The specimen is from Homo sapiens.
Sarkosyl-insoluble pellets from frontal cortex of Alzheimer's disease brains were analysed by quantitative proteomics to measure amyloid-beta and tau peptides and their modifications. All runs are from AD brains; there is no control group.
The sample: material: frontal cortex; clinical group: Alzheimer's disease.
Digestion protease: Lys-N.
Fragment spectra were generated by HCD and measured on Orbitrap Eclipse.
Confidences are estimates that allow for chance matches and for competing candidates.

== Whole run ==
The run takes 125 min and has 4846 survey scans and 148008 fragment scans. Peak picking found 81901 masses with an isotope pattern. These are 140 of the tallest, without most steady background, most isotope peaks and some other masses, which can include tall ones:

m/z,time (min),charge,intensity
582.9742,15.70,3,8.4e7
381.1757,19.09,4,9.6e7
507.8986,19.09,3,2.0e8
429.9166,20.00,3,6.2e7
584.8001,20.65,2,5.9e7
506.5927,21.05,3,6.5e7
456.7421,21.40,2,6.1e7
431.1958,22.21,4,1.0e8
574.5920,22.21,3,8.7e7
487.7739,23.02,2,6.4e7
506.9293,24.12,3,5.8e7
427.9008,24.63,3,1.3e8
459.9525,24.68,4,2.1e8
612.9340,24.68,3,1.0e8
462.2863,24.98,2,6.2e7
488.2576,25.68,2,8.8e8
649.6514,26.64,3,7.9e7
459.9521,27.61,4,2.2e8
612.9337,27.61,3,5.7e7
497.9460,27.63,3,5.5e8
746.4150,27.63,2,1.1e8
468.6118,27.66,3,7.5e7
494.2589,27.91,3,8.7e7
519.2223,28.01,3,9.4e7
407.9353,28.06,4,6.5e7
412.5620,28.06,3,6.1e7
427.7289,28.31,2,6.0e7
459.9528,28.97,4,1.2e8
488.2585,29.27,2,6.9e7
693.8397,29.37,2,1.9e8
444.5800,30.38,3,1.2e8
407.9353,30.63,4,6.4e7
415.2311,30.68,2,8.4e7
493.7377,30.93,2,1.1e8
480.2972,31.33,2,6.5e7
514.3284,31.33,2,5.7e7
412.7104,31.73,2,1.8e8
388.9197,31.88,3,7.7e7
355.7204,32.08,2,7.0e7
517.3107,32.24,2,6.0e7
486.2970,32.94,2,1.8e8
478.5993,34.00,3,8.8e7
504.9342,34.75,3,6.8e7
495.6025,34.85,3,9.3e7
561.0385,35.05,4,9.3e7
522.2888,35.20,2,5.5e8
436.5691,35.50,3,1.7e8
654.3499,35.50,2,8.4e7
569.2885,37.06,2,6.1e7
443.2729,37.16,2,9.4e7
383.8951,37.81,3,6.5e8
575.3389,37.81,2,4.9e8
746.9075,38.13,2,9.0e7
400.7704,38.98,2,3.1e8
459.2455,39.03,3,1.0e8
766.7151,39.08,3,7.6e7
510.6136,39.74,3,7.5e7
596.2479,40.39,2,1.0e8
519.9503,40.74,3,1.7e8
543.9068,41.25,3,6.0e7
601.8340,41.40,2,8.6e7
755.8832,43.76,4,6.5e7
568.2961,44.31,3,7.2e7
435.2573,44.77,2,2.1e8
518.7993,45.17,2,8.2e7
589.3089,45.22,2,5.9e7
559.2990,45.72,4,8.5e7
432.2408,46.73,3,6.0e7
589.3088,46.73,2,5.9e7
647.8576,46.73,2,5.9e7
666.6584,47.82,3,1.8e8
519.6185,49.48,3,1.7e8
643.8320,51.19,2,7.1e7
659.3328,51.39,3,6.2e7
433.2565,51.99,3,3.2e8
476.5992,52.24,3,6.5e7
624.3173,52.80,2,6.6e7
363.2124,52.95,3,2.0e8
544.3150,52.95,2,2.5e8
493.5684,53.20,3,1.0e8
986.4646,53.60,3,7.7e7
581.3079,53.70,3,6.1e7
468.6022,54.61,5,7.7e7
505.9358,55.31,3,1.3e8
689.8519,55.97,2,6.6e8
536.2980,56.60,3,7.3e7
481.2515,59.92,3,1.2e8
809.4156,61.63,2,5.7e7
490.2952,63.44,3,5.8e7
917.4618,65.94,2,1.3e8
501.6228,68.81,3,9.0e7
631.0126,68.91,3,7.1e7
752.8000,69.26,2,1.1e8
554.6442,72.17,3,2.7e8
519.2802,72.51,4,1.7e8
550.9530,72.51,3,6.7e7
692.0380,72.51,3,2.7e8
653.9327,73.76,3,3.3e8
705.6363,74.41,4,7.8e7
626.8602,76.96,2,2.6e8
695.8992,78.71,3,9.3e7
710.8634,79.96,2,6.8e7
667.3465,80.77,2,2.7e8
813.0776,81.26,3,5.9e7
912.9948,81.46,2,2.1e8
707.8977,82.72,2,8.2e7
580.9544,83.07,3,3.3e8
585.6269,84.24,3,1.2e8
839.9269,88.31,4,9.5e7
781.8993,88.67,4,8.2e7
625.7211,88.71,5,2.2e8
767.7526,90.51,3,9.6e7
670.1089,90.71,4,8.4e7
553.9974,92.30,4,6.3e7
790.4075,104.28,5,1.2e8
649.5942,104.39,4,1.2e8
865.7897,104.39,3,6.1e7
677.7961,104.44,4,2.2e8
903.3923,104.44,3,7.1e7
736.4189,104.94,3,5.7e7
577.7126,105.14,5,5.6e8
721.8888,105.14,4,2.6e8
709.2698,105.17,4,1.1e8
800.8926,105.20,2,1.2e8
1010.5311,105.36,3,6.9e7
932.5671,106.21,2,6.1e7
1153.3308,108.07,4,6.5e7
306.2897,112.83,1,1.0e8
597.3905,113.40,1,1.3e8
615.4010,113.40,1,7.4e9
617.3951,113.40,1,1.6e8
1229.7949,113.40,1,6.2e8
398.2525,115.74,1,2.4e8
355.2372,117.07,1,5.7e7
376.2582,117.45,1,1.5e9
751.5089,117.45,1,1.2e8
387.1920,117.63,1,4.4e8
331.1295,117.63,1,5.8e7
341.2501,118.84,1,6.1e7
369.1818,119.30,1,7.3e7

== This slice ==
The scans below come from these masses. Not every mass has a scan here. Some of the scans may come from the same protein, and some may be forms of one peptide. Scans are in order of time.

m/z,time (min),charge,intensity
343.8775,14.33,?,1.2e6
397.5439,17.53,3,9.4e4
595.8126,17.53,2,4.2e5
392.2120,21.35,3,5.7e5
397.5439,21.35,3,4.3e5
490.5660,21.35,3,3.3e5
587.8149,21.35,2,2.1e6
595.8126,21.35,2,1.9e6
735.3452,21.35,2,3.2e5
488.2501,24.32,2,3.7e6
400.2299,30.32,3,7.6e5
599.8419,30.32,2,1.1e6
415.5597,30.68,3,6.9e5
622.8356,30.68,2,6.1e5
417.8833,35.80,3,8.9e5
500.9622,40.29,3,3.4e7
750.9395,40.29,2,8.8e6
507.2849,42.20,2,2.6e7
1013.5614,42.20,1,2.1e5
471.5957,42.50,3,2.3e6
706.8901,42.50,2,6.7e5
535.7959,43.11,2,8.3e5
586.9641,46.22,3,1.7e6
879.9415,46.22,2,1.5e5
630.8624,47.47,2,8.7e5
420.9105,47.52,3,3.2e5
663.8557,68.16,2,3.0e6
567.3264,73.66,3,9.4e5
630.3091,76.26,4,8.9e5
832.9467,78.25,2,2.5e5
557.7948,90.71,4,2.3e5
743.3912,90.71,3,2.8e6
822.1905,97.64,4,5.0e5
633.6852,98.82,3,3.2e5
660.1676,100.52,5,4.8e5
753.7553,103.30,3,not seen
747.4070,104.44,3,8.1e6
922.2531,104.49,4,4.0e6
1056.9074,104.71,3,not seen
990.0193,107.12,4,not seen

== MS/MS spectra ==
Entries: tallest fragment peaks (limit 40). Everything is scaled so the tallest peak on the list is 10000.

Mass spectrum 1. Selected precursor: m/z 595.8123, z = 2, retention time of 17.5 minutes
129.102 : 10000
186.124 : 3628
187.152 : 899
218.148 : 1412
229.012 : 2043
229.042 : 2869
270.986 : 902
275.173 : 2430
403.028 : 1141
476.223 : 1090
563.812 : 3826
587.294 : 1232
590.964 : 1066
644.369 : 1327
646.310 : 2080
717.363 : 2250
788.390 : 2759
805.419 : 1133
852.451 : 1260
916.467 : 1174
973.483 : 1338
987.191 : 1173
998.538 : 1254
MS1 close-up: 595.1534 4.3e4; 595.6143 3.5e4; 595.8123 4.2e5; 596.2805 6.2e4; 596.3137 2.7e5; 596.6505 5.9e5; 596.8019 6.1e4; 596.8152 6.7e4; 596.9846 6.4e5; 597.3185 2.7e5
Interpreted peaks: 218.15 y2, 275.17 y3, 644.37 y7, 476.22 b4, 646.31 b6, 717.36 b7, 788.39 b8, 916.47 b9, 973.48 b10, 587.29 p-NH3²⁺
Top candidate: KAM[Oxidation]EAVAAQGKA (almost certain, 99%)
Source protein: Phosphoglycerate mutase 1 (PGAM1, P18669) (or a close relative)

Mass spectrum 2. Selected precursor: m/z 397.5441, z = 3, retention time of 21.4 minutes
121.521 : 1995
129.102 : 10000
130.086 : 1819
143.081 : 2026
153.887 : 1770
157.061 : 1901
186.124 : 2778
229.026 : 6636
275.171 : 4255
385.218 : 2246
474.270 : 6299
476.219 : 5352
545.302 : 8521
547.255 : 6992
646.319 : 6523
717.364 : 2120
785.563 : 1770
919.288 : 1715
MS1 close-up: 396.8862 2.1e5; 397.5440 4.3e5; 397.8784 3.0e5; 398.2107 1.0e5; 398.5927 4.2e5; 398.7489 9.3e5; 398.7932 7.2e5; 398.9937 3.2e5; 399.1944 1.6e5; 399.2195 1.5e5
The same neutral mass as scan 1, in a different charge state, but 4 min later. Shared peaks include scan 1's b4, b6, b7 and y3.
Interpreted peaks: 275.17 y3, 474.27 y5, 545.30 y6, 476.22 b4, 547.26 b5, 646.32 b6, 717.36 b7, 385.22 y4-H2O, 143.08 internal AA, 186.12 internal GK
Top candidate: KAM[Oxidation]EAVAAQGKA (highly likely, 90%)
Source protein: Phosphoglycerate mutase 1 (PGAM1, P18669) (or a close relative)

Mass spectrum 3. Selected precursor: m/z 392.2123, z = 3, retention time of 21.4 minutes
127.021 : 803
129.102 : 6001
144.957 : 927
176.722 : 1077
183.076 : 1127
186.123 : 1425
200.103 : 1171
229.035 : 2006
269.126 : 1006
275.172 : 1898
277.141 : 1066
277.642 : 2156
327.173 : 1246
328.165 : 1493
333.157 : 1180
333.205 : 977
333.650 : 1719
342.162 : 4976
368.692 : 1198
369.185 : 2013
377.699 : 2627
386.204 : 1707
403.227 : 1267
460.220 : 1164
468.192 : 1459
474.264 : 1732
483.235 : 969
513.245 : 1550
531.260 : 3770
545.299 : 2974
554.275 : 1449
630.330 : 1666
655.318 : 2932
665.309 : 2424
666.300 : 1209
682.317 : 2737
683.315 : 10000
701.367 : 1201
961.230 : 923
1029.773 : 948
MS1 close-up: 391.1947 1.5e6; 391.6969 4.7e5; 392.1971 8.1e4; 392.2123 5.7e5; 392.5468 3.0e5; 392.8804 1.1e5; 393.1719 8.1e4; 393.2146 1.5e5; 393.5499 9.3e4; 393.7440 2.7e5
Compared with scan 1, this peptide measures about 15.99 Da lighter. Shared peaks include that scan's y3. Shifted by that mass: scan 1's b4 to 460.22, b6 to 630.33, b7 to 701.37.
Interpreted peaks: 275.17 y3, 403.23 y4, 474.26 y5, 545.30 y6, 460.22 b4, 531.26 b5, 630.33 b6, 701.37 b7, 513.25 b5-H2O, 377.70 b8-H2O²⁺, 386.20 p-H2O³⁺
Top candidate: KAMEAVAAQGKA (almost certain, 99%)
Source protein: Phosphoglycerate mutase 1 (PGAM1, P18669) (or a close relative)

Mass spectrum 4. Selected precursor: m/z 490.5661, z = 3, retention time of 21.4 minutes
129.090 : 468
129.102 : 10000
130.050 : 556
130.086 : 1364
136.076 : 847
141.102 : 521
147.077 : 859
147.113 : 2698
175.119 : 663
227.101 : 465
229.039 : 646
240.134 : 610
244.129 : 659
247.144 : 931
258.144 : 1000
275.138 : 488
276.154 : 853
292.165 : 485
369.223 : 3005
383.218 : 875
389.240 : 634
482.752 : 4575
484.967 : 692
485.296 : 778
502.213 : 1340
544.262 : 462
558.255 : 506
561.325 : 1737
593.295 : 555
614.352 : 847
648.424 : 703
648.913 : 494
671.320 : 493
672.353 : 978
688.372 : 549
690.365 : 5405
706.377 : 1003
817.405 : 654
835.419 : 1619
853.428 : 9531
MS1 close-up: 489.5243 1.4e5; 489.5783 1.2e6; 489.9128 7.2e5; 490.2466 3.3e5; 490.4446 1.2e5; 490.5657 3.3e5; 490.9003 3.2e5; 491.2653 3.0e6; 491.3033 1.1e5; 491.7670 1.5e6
Interpreted peaks: 175.12 y1, 369.22 y3, 258.14 b2, 502.21 b4, 853.43 y9-H2O, 240.13 b2-H2O
Top candidate: KEEDPATGTGDPPR (highly likely, 90%)
Source protein: Ubiquitin carboxyl-terminal hydrolase 5 (USP5, P45974)

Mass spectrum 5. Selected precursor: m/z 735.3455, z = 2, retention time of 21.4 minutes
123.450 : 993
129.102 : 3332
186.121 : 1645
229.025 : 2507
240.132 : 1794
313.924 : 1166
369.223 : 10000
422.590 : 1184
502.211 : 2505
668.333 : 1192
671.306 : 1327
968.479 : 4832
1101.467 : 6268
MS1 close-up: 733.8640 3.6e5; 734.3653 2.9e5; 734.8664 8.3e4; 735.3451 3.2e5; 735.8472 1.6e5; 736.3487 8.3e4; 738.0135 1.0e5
Interpreted peaks: 369.22 y3, 968.48 y10, 671.31 y13²⁺, 502.21 b4, 1101.47 b11, 240.13 b2-H2O
Top candidate: KEEDPATGTGDPPR (about even, 60%)
Source protein: Ubiquitin carboxyl-terminal hydrolase 5 (USP5, P45974), if the peptide is right

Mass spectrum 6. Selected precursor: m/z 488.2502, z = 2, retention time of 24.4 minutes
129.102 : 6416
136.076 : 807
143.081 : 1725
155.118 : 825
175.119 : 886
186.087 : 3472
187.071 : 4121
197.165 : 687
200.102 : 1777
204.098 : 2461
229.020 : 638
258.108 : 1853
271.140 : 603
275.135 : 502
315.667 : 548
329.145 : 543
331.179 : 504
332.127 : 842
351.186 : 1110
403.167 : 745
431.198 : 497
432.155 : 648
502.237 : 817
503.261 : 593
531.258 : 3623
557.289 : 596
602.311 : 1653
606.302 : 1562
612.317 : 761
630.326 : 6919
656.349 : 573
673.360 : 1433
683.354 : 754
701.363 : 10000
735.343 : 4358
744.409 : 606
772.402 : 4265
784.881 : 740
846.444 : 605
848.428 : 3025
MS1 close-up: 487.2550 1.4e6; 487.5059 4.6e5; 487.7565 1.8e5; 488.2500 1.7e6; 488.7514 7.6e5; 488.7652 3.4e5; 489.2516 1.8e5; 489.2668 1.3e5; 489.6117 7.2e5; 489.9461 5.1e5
Against scan 3, this peptide measures about 199.13 Da lighter. Shared peaks include that scan's b5, b6 and b7. Shifted by that mass: scan 3's y4 to 204.10 (y2 here), y5 to 275.14 (y3 here).
Interpreted peaks: 204.10 y2, 275.14 y3, 331.18 b3, 531.26 b5, 630.33 b6, 315.67 b6²⁺, 701.36 b7, 351.19 b7²⁺, 772.40 b8, 186.09 y2-H2O, 187.07 y2-NH3, 258.11 y3-NH3, 329.15 y4-NH3, 612.32 b6-H2O, 683.35 b7-H2O, 503.26 a5, 744.41 a8, 143.08 internal AA, 200.10 internal AQ, 271.14 internal AAQ, 332.13 internal AME, 403.17 internal AMEA, 431.20 internal MEAV
Top candidate: KAMEAVAAQG (almost certain, 99%)
Source protein: Phosphoglycerate mutase 1 (PGAM1, P18669) (or a close relative)

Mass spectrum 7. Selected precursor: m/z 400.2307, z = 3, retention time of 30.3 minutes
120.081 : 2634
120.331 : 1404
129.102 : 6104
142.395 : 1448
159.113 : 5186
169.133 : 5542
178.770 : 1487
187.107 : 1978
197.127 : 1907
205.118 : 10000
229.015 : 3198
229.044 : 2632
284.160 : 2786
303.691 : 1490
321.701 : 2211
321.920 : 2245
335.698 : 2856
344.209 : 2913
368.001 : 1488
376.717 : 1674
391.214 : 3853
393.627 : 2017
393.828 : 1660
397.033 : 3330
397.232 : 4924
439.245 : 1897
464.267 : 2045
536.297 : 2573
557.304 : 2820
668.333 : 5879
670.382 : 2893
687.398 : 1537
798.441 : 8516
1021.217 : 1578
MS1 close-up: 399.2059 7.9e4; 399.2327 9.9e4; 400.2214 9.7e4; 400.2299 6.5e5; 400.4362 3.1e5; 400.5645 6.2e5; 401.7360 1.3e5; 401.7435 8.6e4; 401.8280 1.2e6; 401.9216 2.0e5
Interpreted peaks: 205.12 y2, 557.30 b6, 670.38 b7, 335.70 b7²⁺, 798.44 b8, 187.11 y2-H2O, 391.21 b8-NH3²⁺, 439.25 b9-H2O²⁺, 284.16 internal PVS
Top candidate: KGKGGEIQPVSV (highly likely, 90%)
Source protein: 10 kDa heat shock protein, mitochondrial (HSPE1, P61604)

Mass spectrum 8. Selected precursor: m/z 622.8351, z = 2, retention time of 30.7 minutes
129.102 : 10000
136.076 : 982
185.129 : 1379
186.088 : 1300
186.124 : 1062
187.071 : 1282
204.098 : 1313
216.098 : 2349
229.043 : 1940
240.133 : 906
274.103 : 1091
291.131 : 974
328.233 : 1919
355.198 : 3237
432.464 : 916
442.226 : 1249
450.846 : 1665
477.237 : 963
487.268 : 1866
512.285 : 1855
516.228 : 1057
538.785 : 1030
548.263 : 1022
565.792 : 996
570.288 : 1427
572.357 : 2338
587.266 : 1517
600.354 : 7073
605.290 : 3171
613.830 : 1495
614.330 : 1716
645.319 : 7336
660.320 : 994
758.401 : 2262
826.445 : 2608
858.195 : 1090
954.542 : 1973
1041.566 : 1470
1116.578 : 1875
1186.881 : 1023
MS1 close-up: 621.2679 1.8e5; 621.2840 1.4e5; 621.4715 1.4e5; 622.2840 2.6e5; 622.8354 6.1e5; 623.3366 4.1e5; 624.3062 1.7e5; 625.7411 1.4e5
Interpreted peaks: 204.10 y2, 291.13 y3, 548.26 y5, 645.32 y6, 758.40 y7, 1116.58 y11, 186.12 b2, 487.27 b5, 600.35 b6, 826.45 b8, 954.54 b9, 1041.57 b10, 186.09 y2-H2O, 187.07 y2-NH3, 274.10 y3-NH3, 512.29 b10-H2O²⁺, 572.36 a6, 613.83 p-H2O²⁺, 614.33 p-NH3²⁺, 216.10 internal SQ, 355.20 internal PEK, 442.23 internal PEKS, 570.29 internal PEKSQ
Top candidate: KGGIMLPEKSQG (almost certain, 99%)
Source protein: 10 kDa heat shock protein, mitochondrial (HSPE1, P61604)

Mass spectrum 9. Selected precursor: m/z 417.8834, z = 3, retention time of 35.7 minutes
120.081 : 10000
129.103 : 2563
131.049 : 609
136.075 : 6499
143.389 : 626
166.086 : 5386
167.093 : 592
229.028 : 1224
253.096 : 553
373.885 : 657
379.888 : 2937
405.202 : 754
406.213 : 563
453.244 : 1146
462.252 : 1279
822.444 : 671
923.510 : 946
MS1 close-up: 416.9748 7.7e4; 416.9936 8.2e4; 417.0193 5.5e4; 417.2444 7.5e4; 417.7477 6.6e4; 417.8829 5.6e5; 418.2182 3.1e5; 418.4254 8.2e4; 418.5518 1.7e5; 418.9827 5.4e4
Interpreted peaks: 166.09 y1, 822.44 b7, 923.51 b8, 462.25 b8²⁺, 453.24 b8-H2O²⁺, 120.08 Imm-F, 136.08 Imm-Y
Top candidate: KAKHDELTYF (highly likely, 85%)
Source protein: Cystatin-B (CSTB, P04080)

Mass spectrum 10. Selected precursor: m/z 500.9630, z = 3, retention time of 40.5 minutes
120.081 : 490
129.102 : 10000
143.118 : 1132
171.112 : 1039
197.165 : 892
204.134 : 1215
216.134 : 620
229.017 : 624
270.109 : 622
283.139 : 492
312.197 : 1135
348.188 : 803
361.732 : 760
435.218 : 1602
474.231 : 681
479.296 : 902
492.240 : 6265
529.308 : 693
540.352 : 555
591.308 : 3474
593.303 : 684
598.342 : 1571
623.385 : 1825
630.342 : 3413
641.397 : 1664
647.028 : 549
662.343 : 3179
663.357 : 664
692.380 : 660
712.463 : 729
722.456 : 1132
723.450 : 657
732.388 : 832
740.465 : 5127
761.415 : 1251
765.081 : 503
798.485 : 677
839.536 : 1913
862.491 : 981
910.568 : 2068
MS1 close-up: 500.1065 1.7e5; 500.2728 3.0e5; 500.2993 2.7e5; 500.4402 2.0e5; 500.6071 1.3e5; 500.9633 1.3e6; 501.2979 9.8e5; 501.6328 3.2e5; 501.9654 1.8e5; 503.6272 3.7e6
Interpreted peaks: 204.13 y2, 348.19 y4, 435.22 y5, 492.24 y6, 591.31 y7, 662.34 y8, 761.42 y9, 540.35 b5, 641.40 b6, 740.47 b7, 839.54 b8, 910.57 b9, 474.23 y6-H2O, 623.39 b6-H2O, 312.20 b6-H2O²⁺, 722.46 b7-H2O, 361.73 b7-H2O²⁺, 143.12 internal VA-CO, 171.11 internal VA, 216.13 internal SK
Top candidate: KVLQATVVAVGSGSKG (almost certain, 99%)
Source protein: 10 kDa heat shock protein, mitochondrial (HSPE1, P61604)

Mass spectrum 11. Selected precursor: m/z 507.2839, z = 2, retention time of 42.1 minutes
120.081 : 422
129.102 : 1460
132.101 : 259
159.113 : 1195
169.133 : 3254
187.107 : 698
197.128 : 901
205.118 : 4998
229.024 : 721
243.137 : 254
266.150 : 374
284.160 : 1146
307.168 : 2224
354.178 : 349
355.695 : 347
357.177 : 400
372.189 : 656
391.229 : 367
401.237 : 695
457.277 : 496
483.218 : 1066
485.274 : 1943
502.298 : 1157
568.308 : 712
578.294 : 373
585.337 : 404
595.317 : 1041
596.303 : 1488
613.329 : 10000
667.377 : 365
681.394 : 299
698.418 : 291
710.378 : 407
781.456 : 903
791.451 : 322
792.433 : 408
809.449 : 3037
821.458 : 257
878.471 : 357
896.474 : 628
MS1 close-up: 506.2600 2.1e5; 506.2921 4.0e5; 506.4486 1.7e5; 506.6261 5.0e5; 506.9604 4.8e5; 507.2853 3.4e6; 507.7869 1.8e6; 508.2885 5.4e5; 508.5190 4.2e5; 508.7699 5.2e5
Relative to scan 7, the neutral mass is about 185.12 Da lighter. Recurring here: that scan's y2. Moved by the same mass, divided by the ion's charge: scan 7's b6 to 372.19 (b4 here), b7 to 485.27 (b5 here), b7²⁺ to 243.14 (b5²⁺ here), b8 to 613.33 (b6 here).
Interpreted peaks: 205.12 y2, 401.24 y4, 372.19 b4, 485.27 b5, 243.14 b5²⁺, 613.33 b6, 307.17 b6²⁺, 710.38 b7, 355.70 b7²⁺, 809.45 b8, 896.47 b9, 187.11 y2-H2O, 354.18 b4-H2O, 595.32 b6-H2O, 596.30 b6-NH3, 791.45 b8-H2O, 792.43 b8-NH3, 878.47 b9-H2O, 457.28 a5, 585.34 a6, 781.46 a8, 169.13 internal PV-CO, 197.13 internal PV, 266.15 internal PVS-H2O, 284.16 internal PVS, 357.18 internal GGEI
Top candidate: KGGEIQPVSV (almost certain, 99%)
Source protein: 10 kDa heat shock protein, mitochondrial (HSPE1, P61604)

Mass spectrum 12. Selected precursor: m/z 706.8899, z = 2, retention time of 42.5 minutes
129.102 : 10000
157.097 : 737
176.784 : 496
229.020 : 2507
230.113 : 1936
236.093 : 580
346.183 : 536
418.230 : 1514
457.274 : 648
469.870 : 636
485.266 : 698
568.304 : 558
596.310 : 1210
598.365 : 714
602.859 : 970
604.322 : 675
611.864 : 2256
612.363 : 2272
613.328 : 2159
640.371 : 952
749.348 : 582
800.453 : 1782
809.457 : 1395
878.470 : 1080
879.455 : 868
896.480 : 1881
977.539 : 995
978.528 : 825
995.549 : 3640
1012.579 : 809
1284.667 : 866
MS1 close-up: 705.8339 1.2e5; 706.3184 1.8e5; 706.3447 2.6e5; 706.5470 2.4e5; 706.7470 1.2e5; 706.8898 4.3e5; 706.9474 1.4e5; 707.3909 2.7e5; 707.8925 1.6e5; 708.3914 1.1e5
Compared with scan 11, the neutral mass is about 399.21 Da heavier. Shared peaks include scan 11's b5, b6, b8 and b9. Moved by the same mass: that scan's y2 to 604.32 (y6 here), y4 to 800.45 (y8 here).
Interpreted peaks: 418.23 y4, 604.32 y6, 800.45 y8, 1284.67 y13, 485.27 b5, 613.33 b6, 809.46 b8, 896.48 b9, 995.55 b10, 611.86 b12²⁺, 640.37 b13²⁺, 596.31 b6-NH3, 878.47 b9-H2O, 879.46 b9-NH3, 977.54 b10-H2O, 978.53 b10-NH3, 602.86 b12-H2O²⁺, 457.27 a5, 129.10 internal VG-CO, 157.10 internal VG, 612.36 b12²⁺ iso1
Top candidate: KGGEIQPVSVKVGD (almost certain, 99%)
Source protein: 10 kDa heat shock protein, mitochondrial (HSPE1, P61604)

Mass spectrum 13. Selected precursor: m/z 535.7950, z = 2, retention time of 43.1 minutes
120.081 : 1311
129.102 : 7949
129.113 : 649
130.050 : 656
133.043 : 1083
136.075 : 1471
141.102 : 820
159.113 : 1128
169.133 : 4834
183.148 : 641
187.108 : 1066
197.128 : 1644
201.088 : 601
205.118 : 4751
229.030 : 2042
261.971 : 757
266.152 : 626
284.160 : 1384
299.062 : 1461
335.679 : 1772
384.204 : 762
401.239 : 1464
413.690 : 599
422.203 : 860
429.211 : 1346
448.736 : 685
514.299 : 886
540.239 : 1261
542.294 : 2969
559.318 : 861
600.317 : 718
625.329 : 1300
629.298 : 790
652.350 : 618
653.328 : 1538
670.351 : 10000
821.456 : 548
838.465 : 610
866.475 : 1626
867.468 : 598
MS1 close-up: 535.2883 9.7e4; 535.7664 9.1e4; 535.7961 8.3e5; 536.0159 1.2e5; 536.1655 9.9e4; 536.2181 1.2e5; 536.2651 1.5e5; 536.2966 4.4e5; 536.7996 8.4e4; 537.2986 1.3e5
Relative to scan 11, this peptide measures about 57.02 Da heavier. The peaks in common include scan 11's y2 and y4. Moved by the same mass, divided by the ion's charge: scan 11's b4 to 429.21 (b5 here), b5 to 542.29 (b6 here), b6 to 670.35 (b7 here), b6²⁺ to 335.68 (b7²⁺ here), b7²⁺ to 384.20 (b8²⁺ here).
Interpreted peaks: 205.12 y2, 401.24 y4, 429.21 b5, 542.29 b6, 670.35 b7, 335.68 b7²⁺, 384.20 b8²⁺, 866.48 b9, 187.11 y2-H2O, 653.33 b7-NH3, 514.30 a6, 169.13 internal PV-CO, 197.13 internal PV, 266.15 internal PVS-H2O, 284.16 internal PVS
Top candidate: GKGGEIQPVSV (more likely than not, 65%); alternatively KGGE[Carbamidomethyl]IQPVSV (less likely, 20%)

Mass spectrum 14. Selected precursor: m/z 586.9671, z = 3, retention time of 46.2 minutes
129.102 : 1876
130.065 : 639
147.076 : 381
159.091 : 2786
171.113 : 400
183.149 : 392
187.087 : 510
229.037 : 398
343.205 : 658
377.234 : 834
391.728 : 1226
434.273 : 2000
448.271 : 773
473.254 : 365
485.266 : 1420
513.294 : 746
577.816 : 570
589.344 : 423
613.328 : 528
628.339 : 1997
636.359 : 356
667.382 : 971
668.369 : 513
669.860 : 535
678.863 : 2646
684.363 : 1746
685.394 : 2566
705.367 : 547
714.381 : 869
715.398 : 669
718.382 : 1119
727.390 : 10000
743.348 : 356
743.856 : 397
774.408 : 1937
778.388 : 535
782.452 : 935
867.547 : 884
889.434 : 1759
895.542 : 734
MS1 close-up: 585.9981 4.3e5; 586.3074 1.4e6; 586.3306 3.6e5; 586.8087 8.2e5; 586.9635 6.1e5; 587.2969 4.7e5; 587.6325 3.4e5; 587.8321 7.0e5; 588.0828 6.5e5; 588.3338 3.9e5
Interpreted peaks: 774.41 y7, 889.43 y8, 485.27 b4, 613.33 b5, 684.36 b6, 743.35 y13-NH3²⁺, 159.09 Imm-W, 743.86 y13-NH3²⁺ iso1
Top candidate: KQEVQAWDGEVRQVS (highly likely, 90%)
Source protein: Ubiquitin carboxyl-terminal hydrolase 5 (USP5, P45974)

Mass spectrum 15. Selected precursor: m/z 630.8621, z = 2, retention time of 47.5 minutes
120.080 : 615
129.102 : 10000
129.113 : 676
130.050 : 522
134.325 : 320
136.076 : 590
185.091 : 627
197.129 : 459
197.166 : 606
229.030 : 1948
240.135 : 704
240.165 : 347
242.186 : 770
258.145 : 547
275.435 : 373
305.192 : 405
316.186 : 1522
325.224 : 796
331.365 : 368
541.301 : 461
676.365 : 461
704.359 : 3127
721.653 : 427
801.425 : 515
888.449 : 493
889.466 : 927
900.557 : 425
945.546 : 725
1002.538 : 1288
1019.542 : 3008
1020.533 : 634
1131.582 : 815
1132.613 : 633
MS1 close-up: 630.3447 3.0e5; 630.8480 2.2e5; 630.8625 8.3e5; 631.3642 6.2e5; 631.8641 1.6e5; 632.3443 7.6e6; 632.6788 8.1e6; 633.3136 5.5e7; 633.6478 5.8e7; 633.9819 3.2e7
Interpreted peaks: 316.19 y3, 1019.54 y9, 1132.61 y10, 242.19 b2, 945.55 b8, 325.22 internal PVK, 541.30 internal PVKSE, 704.36 internal PVKSEY, 136.08 Imm-Y
Top candidate: KLPVKSEYPSI (highly likely, 85%)
Source protein: NPC intracellular cholesterol transporter 2 (NPC2, P61916)

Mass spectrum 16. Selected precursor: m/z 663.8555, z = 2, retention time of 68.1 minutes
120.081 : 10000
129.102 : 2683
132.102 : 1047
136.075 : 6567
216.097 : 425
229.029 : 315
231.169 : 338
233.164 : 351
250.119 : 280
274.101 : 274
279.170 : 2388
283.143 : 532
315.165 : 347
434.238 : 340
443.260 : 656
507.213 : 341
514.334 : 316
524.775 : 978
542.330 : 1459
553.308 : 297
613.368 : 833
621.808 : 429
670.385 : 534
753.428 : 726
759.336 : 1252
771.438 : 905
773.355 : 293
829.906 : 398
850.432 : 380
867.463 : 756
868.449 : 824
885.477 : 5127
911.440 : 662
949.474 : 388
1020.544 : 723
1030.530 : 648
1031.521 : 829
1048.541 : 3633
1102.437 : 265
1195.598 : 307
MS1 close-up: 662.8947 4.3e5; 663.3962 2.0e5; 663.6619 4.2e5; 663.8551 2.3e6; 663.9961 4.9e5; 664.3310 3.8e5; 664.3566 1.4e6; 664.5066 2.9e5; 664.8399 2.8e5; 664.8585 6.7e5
Interpreted peaks: 132.10 y1, 279.17 y2, 443.26 b4, 542.33 b5, 613.37 b6, 670.39 b7, 771.44 b8, 885.48 b9, 1048.54 b10, 524.78 b10²⁺, 1195.60 b11, 753.43 b8-H2O, 867.46 b9-H2O, 868.45 b9-NH3, 434.24 b9-H2O²⁺, 1030.53 b10-H2O, 1031.52 b10-NH3, 514.33 a5, 1020.54 a10, 216.10 internal SQ, 315.17 internal SQV, 120.08 Imm-F, 136.08 Imm-Y
Top candidate: KSQVVAGTNYFI (almost certain, 99%)
Source protein: Cystatin-B (CSTB, P04080)

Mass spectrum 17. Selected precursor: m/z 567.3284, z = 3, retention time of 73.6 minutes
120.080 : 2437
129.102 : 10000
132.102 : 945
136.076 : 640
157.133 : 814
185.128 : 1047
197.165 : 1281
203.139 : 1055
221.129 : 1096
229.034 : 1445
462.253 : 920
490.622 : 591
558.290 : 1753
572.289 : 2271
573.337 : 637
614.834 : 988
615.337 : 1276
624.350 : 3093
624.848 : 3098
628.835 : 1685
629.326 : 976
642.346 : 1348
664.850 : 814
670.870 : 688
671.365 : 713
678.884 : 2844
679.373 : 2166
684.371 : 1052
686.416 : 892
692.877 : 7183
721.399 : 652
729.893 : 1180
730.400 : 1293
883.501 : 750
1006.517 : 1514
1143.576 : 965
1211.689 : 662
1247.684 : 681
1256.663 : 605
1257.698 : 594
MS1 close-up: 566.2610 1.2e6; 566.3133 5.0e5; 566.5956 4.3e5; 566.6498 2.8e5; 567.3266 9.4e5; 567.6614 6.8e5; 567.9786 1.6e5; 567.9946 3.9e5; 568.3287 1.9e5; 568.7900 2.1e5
Interpreted peaks: 132.10 y1, 203.14 y2, 679.37 y12²⁺, 729.89 y13²⁺, 1247.68 b11, 624.35 b11²⁺, 692.88 b12²⁺, 185.13 y2-H2O, 615.34 b11-H2O²⁺, 684.37 b12-NH3²⁺, 120.08 Imm-F, 624.85 b11²⁺ iso1, 730.40 y13²⁺ iso1
Top candidate: KITFC[Carbamidomethyl]TGIRVAHLAL (highly likely, 90%)
Source protein: 26S proteasome non-ATPase regulatory subunit 4 (PSMD4, P55036)

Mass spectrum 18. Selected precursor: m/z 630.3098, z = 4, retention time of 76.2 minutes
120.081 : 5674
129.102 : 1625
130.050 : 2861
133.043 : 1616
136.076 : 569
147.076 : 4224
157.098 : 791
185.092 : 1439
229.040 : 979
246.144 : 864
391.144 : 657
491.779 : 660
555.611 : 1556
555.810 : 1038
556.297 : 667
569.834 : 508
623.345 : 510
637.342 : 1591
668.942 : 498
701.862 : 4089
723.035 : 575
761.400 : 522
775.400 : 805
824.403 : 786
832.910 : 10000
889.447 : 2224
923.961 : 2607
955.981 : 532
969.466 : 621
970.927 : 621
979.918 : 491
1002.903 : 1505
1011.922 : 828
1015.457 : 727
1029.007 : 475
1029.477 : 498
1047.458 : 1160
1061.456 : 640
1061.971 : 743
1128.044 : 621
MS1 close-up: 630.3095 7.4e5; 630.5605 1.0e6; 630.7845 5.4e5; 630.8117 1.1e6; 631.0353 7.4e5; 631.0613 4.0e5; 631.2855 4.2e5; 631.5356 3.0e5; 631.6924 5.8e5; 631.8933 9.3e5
Interpreted peaks: 147.08 y1, 246.14 y2, 491.78 b9²⁺, 555.81 b11²⁺, 637.34 b12²⁺, 701.86 b13²⁺, 775.40 b14²⁺, 832.91 b15²⁺, 555.61 b15³⁺, 889.45 b16²⁺, 969.47 b17²⁺, 130.05 y1-NH3, 824.40 b15-NH3²⁺, 1128.04 b20-H2O²⁺, 120.08 Imm-F, 133.04 Imm-C(cam), 136.08 Imm-Y
Top candidate: KRGGQALRDAGYEFDIC[Carbamidomethyl]FTSVQ (highly likely, 90%)
Source protein: Phosphoglycerate mutase 1 (PGAM1, P18669)

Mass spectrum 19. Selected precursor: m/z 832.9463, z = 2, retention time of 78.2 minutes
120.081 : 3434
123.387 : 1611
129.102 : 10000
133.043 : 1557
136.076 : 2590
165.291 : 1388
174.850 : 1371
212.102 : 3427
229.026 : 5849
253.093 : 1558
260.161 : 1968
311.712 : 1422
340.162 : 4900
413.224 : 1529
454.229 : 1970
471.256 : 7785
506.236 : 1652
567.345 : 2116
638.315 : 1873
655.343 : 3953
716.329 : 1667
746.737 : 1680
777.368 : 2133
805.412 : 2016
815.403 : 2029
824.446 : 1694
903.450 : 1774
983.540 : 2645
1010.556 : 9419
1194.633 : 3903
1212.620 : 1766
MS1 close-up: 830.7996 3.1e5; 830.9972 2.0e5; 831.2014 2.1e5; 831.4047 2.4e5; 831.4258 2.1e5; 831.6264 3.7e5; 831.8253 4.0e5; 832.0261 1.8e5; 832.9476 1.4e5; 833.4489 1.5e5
Interpreted peaks: 260.16 y2, 471.26 y4, 655.34 y6, 567.35 b5, 1010.56 b10, 1194.63 b12, 454.23 y4-NH3, 638.32 y6-NH3, 824.45 p-NH3²⁺, 340.16 internal PNQ
Top candidate: KPVEISADGLPSPNQL (highly likely, 90%)
Source protein: 1-phosphatidylinositol 4,5-bisphosphate phosphodiesterase gamma-1 (PLCG1, P19174)

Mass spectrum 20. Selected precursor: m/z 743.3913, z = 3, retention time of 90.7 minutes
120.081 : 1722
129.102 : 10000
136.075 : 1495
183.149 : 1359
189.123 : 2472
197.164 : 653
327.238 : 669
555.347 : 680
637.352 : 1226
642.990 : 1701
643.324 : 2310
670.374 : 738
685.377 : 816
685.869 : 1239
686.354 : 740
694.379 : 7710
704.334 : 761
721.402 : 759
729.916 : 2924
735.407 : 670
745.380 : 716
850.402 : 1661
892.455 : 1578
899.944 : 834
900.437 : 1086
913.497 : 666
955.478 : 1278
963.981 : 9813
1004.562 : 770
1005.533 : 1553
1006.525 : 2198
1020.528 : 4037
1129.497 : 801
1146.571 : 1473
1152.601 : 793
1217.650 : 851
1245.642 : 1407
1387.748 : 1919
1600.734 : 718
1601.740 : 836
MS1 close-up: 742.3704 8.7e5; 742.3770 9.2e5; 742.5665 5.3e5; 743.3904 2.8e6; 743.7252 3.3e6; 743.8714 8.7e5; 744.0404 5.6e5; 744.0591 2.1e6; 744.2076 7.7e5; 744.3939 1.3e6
Interpreted peaks: 189.12 y2, 745.38 y7, 892.46 y8, 1005.53 y9, 1152.60 y10, 327.24 b3, 555.35 b5, 670.37 b6, 913.50 b8, 963.98 b16²⁺, 1020.53 b17²⁺, 955.48 b16-NH3²⁺, 120.08 Imm-F, 136.08 Imm-Y
Top candidate: KVVLDDKDYFLFRDGDILG (almost certain, 99%)
Source protein: 10 kDa heat shock protein, mitochondrial (HSPE1, P61604)

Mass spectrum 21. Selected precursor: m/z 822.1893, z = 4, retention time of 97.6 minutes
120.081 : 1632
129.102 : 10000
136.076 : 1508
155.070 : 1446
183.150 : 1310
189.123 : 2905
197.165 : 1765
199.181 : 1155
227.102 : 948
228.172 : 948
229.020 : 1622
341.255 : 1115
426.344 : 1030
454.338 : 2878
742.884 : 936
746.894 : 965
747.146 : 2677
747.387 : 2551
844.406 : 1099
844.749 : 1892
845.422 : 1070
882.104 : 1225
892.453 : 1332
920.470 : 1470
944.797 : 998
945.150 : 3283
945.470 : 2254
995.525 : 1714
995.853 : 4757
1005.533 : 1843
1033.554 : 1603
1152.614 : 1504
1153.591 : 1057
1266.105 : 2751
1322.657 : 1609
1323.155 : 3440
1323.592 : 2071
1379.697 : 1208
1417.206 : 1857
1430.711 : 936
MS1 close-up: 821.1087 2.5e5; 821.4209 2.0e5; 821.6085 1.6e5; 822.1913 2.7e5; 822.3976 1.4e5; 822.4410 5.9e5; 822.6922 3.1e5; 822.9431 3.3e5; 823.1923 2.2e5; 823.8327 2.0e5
Compared with scan 20, this peptide measures about 1057.58 Da heavier. The peaks in common include that scan's y2, y8, y9 and y10.
Interpreted peaks: 189.12 y2, 892.45 y8, 1005.53 y9, 1152.61 y10, 1430.71 y12, 944.80 y25³⁺, 228.17 b2, 341.26 b3, 454.34 b4, 995.53 b26³⁺, 426.34 a4, 120.08 Imm-F, 136.08 Imm-Y, 995.85 b26³⁺ iso1
Top candidate: KVLLPEYGGTKVVLDDKDYFLFRDGDILG (highly likely, 90%)
Source protein: 10 kDa heat shock protein, mitochondrial (HSPE1, P61604)

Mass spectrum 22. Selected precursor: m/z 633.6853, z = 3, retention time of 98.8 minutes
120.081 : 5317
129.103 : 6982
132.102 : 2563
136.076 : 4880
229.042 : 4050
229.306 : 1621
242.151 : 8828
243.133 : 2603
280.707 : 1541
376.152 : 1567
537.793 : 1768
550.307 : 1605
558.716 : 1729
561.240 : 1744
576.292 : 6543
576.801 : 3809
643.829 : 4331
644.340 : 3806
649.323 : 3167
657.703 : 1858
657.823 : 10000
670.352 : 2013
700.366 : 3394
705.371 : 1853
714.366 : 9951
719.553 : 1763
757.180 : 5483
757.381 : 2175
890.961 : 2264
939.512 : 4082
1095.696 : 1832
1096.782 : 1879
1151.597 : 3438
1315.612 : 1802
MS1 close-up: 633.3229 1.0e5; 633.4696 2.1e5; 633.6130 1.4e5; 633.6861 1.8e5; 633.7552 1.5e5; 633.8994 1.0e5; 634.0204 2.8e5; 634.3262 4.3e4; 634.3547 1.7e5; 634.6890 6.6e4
Interpreted peaks: 132.10 y1, 939.51 b8, 1151.60 b10, 576.29 b10²⁺, 657.82 b11²⁺, 714.37 b12²⁺, 242.15 y2-H2O, 243.13 y2-NH3, 649.32 b11-NH3²⁺, 705.37 b12-H2O²⁺, 376.15 internal PDY, 120.08 Imm-F, 136.08 Imm-Y
Top candidate: KTTRFASFPDYLVIQI (highly likely, 90%)
Source protein: Ubiquitin carboxyl-terminal hydrolase 5 (USP5, P45974)

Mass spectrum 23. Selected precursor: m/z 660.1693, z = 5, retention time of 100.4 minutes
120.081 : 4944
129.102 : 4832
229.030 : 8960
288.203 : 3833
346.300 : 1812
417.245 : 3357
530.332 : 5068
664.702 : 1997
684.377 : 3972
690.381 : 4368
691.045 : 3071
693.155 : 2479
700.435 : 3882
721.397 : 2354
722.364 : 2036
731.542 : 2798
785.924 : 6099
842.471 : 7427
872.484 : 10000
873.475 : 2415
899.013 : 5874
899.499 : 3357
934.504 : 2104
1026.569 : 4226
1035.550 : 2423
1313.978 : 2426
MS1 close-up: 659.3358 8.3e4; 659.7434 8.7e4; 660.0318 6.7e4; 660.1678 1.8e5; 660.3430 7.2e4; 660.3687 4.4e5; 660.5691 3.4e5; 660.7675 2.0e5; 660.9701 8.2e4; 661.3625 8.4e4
Interpreted peaks: 288.20 y2, 417.25 y3, 530.33 y4, 700.44 y6, 872.48 y8, 129.10 b2²⁺, 721.40 b15²⁺, 785.92 b16²⁺, 842.47 b17²⁺, 899.01 b18²⁺, 690.38 b21³⁺, 1026.57 y10-H2O
Top candidate: KKAAIISAEGDSKAAELIANSLATAGDGLIELR (highly likely, 90%)
Source protein: Prohibitin 1 (PHB1, P35232)

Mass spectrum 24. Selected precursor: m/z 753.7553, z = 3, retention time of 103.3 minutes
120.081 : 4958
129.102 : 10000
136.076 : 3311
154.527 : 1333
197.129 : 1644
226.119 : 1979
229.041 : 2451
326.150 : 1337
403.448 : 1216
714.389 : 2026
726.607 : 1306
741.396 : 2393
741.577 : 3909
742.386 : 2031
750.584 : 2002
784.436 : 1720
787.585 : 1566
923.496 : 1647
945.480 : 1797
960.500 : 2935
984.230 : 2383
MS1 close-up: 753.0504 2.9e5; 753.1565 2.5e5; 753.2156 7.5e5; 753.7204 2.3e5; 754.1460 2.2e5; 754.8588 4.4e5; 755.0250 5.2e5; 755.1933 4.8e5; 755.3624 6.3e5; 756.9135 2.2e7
Interpreted peaks: no ion series assigned
Top candidate: unidentified

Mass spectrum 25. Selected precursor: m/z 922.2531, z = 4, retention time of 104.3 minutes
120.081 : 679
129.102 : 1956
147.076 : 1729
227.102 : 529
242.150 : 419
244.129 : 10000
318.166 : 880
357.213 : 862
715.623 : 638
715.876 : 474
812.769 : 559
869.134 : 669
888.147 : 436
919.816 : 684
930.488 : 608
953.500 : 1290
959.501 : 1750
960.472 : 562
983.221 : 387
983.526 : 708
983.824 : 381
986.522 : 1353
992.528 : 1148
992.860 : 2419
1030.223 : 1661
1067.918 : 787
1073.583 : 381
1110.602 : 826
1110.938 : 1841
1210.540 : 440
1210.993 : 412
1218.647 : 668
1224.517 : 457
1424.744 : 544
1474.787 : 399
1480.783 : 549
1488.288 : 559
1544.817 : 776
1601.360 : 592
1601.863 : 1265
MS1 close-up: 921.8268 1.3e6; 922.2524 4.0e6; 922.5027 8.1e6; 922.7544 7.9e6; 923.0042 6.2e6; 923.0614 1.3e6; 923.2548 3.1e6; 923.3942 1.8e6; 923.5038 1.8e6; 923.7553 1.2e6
Interpreted peaks: 147.08 y1, 244.13 y2, 357.21 y3, 1218.65 b21²⁺, 812.77 b21³⁺, 930.49 b25³⁺, 959.50 b26³⁺, 1488.29 b27²⁺, 992.53 b27³⁺, 1544.82 b28²⁺, 1030.22 b28³⁺, 1601.36 b29²⁺, 1067.92 b29³⁺, 1110.60 b30³⁺, 227.10 y2-NH3, 242.15 internal QL, 992.86 b27³⁺ iso1, 1110.94 b30³⁺ iso1, 1601.86 b29²⁺ iso1
Top candidate: KLEAAEDIAYQLSRSRNITYLPAGQSVLLQLPQ (highly likely, 90%)
Source protein: Prohibitin 1 (PHB1, P35232)

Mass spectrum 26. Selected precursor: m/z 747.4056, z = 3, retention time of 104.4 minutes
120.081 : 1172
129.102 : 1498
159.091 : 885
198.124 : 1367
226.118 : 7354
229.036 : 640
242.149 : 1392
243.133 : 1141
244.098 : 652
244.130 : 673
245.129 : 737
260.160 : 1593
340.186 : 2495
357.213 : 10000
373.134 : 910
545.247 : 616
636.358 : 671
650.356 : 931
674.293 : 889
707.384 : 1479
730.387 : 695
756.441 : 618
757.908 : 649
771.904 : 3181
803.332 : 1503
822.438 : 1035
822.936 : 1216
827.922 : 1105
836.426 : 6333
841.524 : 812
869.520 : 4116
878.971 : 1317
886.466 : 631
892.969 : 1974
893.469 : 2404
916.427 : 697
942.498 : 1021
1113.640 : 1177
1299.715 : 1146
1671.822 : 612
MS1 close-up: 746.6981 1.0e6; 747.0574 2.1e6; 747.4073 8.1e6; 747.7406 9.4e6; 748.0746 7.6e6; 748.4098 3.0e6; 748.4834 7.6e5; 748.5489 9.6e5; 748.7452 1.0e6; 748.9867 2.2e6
Interpreted peaks: 260.16 y2, 357.21 y3, 244.13 b2, 756.44 b7, 869.52 b8, 1113.64 b10, 1299.72 b11, 650.36 b11²⁺, 707.38 b12²⁺, 771.90 b13²⁺, 836.43 b14²⁺, 892.97 b15²⁺, 942.50 b16²⁺, 242.15 y2-H2O, 243.13 y2-NH3, 340.19 y3-NH3, 226.12 b2-H2O, 827.92 b14-NH3²⁺, 841.52 a8, 245.13 internal PF, 373.13 internal NEE, 545.25 internal PFWN, 674.29 internal PFWNE, 803.33 internal PFWNEE, 120.08 Imm-F, 159.09 Imm-W, 893.47 b15²⁺ iso1
Top candidate: KDTIARALPFWNEEIVPQI (almost certain, 99%)
Source protein: Phosphoglycerate mutase 1 (PGAM1, P18669) (or a close relative)

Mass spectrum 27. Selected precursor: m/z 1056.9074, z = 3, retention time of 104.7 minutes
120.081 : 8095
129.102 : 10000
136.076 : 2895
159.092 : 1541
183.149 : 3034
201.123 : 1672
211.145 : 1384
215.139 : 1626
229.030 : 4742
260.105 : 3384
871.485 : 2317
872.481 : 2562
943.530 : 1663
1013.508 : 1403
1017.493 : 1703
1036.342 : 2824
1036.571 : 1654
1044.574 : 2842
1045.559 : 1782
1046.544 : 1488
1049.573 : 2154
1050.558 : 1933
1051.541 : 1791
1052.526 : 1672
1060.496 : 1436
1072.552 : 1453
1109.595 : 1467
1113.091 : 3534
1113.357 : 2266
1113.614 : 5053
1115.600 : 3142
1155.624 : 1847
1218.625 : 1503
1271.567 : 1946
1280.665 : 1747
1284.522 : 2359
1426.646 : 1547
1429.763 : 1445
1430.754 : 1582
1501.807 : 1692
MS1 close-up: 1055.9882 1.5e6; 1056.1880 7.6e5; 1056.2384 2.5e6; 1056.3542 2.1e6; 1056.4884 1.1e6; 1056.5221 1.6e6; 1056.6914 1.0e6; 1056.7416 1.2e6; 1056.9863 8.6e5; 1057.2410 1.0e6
Interpreted peaks: 872.48 y8, 943.53 y9, 1044.57 y10, 1115.60 y11, 1429.76 y14, 1113.61 b23²⁺, 1155.62 y23-H2O²⁺, 1430.75 y14 iso1
Top candidate: KAAIISAEGDSKAAELIANSLATAGDGLIELR (about even, 60%)
Source protein: Prohibitin 1 (PHB1, P35232), if the peptide is right

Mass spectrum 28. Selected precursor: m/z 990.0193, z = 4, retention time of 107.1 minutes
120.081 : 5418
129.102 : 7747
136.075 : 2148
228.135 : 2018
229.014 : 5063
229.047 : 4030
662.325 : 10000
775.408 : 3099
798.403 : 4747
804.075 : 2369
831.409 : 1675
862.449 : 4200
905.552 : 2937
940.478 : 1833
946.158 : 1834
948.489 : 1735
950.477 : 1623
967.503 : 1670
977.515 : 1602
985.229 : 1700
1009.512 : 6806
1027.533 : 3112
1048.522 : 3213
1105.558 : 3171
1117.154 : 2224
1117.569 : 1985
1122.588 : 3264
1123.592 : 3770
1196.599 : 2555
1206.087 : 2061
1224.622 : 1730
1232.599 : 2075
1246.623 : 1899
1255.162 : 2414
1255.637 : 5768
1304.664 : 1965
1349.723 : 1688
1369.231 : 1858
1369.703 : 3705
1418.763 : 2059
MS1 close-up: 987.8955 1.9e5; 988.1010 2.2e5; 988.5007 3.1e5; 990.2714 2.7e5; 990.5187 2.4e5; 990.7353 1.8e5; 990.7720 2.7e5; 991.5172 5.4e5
Interpreted peaks: 662.33 y5, 775.41 y6, 862.45 y7, 1009.51 y8, 1122.59 y9, 1349.72 y11, 1048.52 b19²⁺, 804.08 b22³⁺, 1304.66 b24²⁺, 1105.56 y9-NH3, 1196.60 b22-H2O²⁺, 1246.62 b23-NH3²⁺, 228.14 internal NL, 120.08 Imm-F, 136.08 Imm-Y, 1123.59 y9 iso1
Top candidate: KPLFGPGYTGIRNLGNSC[Carbamidomethyl]YLNSVVQVLFSIPDFQR (about even, 60%)
Source protein: Ubiquitin carboxyl-terminal hydrolase 5 (USP5, P45974), if the peptide is right

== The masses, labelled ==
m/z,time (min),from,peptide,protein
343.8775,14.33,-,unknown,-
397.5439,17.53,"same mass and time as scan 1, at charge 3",KAM[Oxidation]EAVAAQGKA,PGAM1 (or a close relative)
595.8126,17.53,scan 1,KAM[Oxidation]EAVAAQGKA,PGAM1 (or a close relative)
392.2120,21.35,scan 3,KAMEAVAAQGKA,PGAM1 (or a close relative)
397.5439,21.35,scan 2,KAM[Oxidation]EAVAAQGKA,PGAM1 (or a close relative)
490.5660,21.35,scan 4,KEEDPATGTGDPPR,USP5
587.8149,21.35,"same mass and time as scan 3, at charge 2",KAMEAVAAQGKA,PGAM1 (or a close relative)
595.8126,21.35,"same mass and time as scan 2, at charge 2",KAM[Oxidation]EAVAAQGKA,PGAM1 (or a close relative)
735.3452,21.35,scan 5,KEEDPATGTGDPPR (uncertain),"USP5, if the peptide is right"
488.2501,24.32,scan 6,KAMEAVAAQG,PGAM1 (or a close relative)
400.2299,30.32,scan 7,KGKGGEIQPVSV,HSPE1
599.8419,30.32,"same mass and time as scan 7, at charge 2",KGKGGEIQPVSV,HSPE1
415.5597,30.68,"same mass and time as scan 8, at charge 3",KGGIMLPEKSQG,HSPE1
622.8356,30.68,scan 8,KGGIMLPEKSQG,HSPE1
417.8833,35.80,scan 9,KAKHDELTYF,CSTB
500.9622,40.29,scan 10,KVLQATVVAVGSGSKG,HSPE1
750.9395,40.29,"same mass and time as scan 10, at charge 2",KVLQATVVAVGSGSKG,HSPE1
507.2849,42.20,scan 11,KGGEIQPVSV,HSPE1
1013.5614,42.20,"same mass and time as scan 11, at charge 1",KGGEIQPVSV,HSPE1
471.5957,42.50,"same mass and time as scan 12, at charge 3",KGGEIQPVSVKVGD,HSPE1
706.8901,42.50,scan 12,KGGEIQPVSVKVGD,HSPE1
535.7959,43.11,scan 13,GKGGEIQPVSV (uncertain),-
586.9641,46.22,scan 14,KQEVQAWDGEVRQVS,USP5
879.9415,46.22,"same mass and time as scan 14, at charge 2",KQEVQAWDGEVRQVS,USP5
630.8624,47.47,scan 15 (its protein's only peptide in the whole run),KLPVKSEYPSI,NPC2 (rests on one peptide)
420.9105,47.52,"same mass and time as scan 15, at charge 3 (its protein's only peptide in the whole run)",KLPVKSEYPSI,NPC2 (rests on one peptide)
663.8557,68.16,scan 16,KSQVVAGTNYFI,CSTB
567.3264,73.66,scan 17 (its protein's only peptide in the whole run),KITFC[Carbamidomethyl]TGIRVAHLAL,PSMD4 (rests on one peptide)
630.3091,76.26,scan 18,KRGGQALRDAGYEFDIC[Carbamidomethyl]FTSVQ,PGAM1
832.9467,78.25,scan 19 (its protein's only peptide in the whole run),KPVEISADGLPSPNQL,PLCG1 (rests on one peptide)
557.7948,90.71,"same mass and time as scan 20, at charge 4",KVVLDDKDYFLFRDGDILG,HSPE1
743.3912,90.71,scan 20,KVVLDDKDYFLFRDGDILG,HSPE1
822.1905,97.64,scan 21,KVLLPEYGGTKVVLDDKDYFLFRDGDILG,HSPE1
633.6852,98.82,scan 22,KTTRFASFPDYLVIQI,USP5
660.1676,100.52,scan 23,KKAAIISAEGDSKAAELIANSLATAGDGLIELR,PHB1
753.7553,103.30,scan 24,unknown,-
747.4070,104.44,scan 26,KDTIARALPFWNEEIVPQI,PGAM1 (or a close relative)
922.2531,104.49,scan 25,KLEAAEDIAYQLSRSRNITYLPAGQSVLLQLPQ,PHB1
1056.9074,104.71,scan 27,KAAIISAEGDSKAAELIANSLATAGDGLIELR (uncertain),"PHB1, if the peptide is right"
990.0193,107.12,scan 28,KPLFGPGYTGIRNLGNSC[Carbamidomethyl]YLNSVVQVLFSIPDFQR (uncertain),"USP5, if the peptide is right"

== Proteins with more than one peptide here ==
- Scans 1, 2, 3, 6, 18 and 26: 4 peptides of Phosphoglycerate mutase 1 (PGAM1, P18669). These scans cover residues 39-60, 157-175 and 241-252 of its 254 residues. 3 of the peptides could also come from a close relative.
- Scans 4, 14 and 22: 3 peptides of Ubiquitin carboxyl-terminal hydrolase 5 (USP5, P45974). These scans cover residues 80-93, 163-177 and 558-573 of its 858 residues. Scans 5 and 28 may belong here too.
- Scans 7, 8, 10, 11, 12, 20 and 21: 7 peptides of 10 kDa heat shock protein, mitochondrial (HSPE1, P61604). These scans cover residues 28-98 of its 102 residues.
- Scans 9 and 16: 2 peptides of Cystatin-B (CSTB, P04080). These scans cover residues 44-55 and 89-98 of its 98 residues.
- Scans 23 and 25: 2 peptides of Prohibitin 1 (PHB1, P35232). These scans cover residues 207-272 of its 272 residues. Scan 27 may belong here too.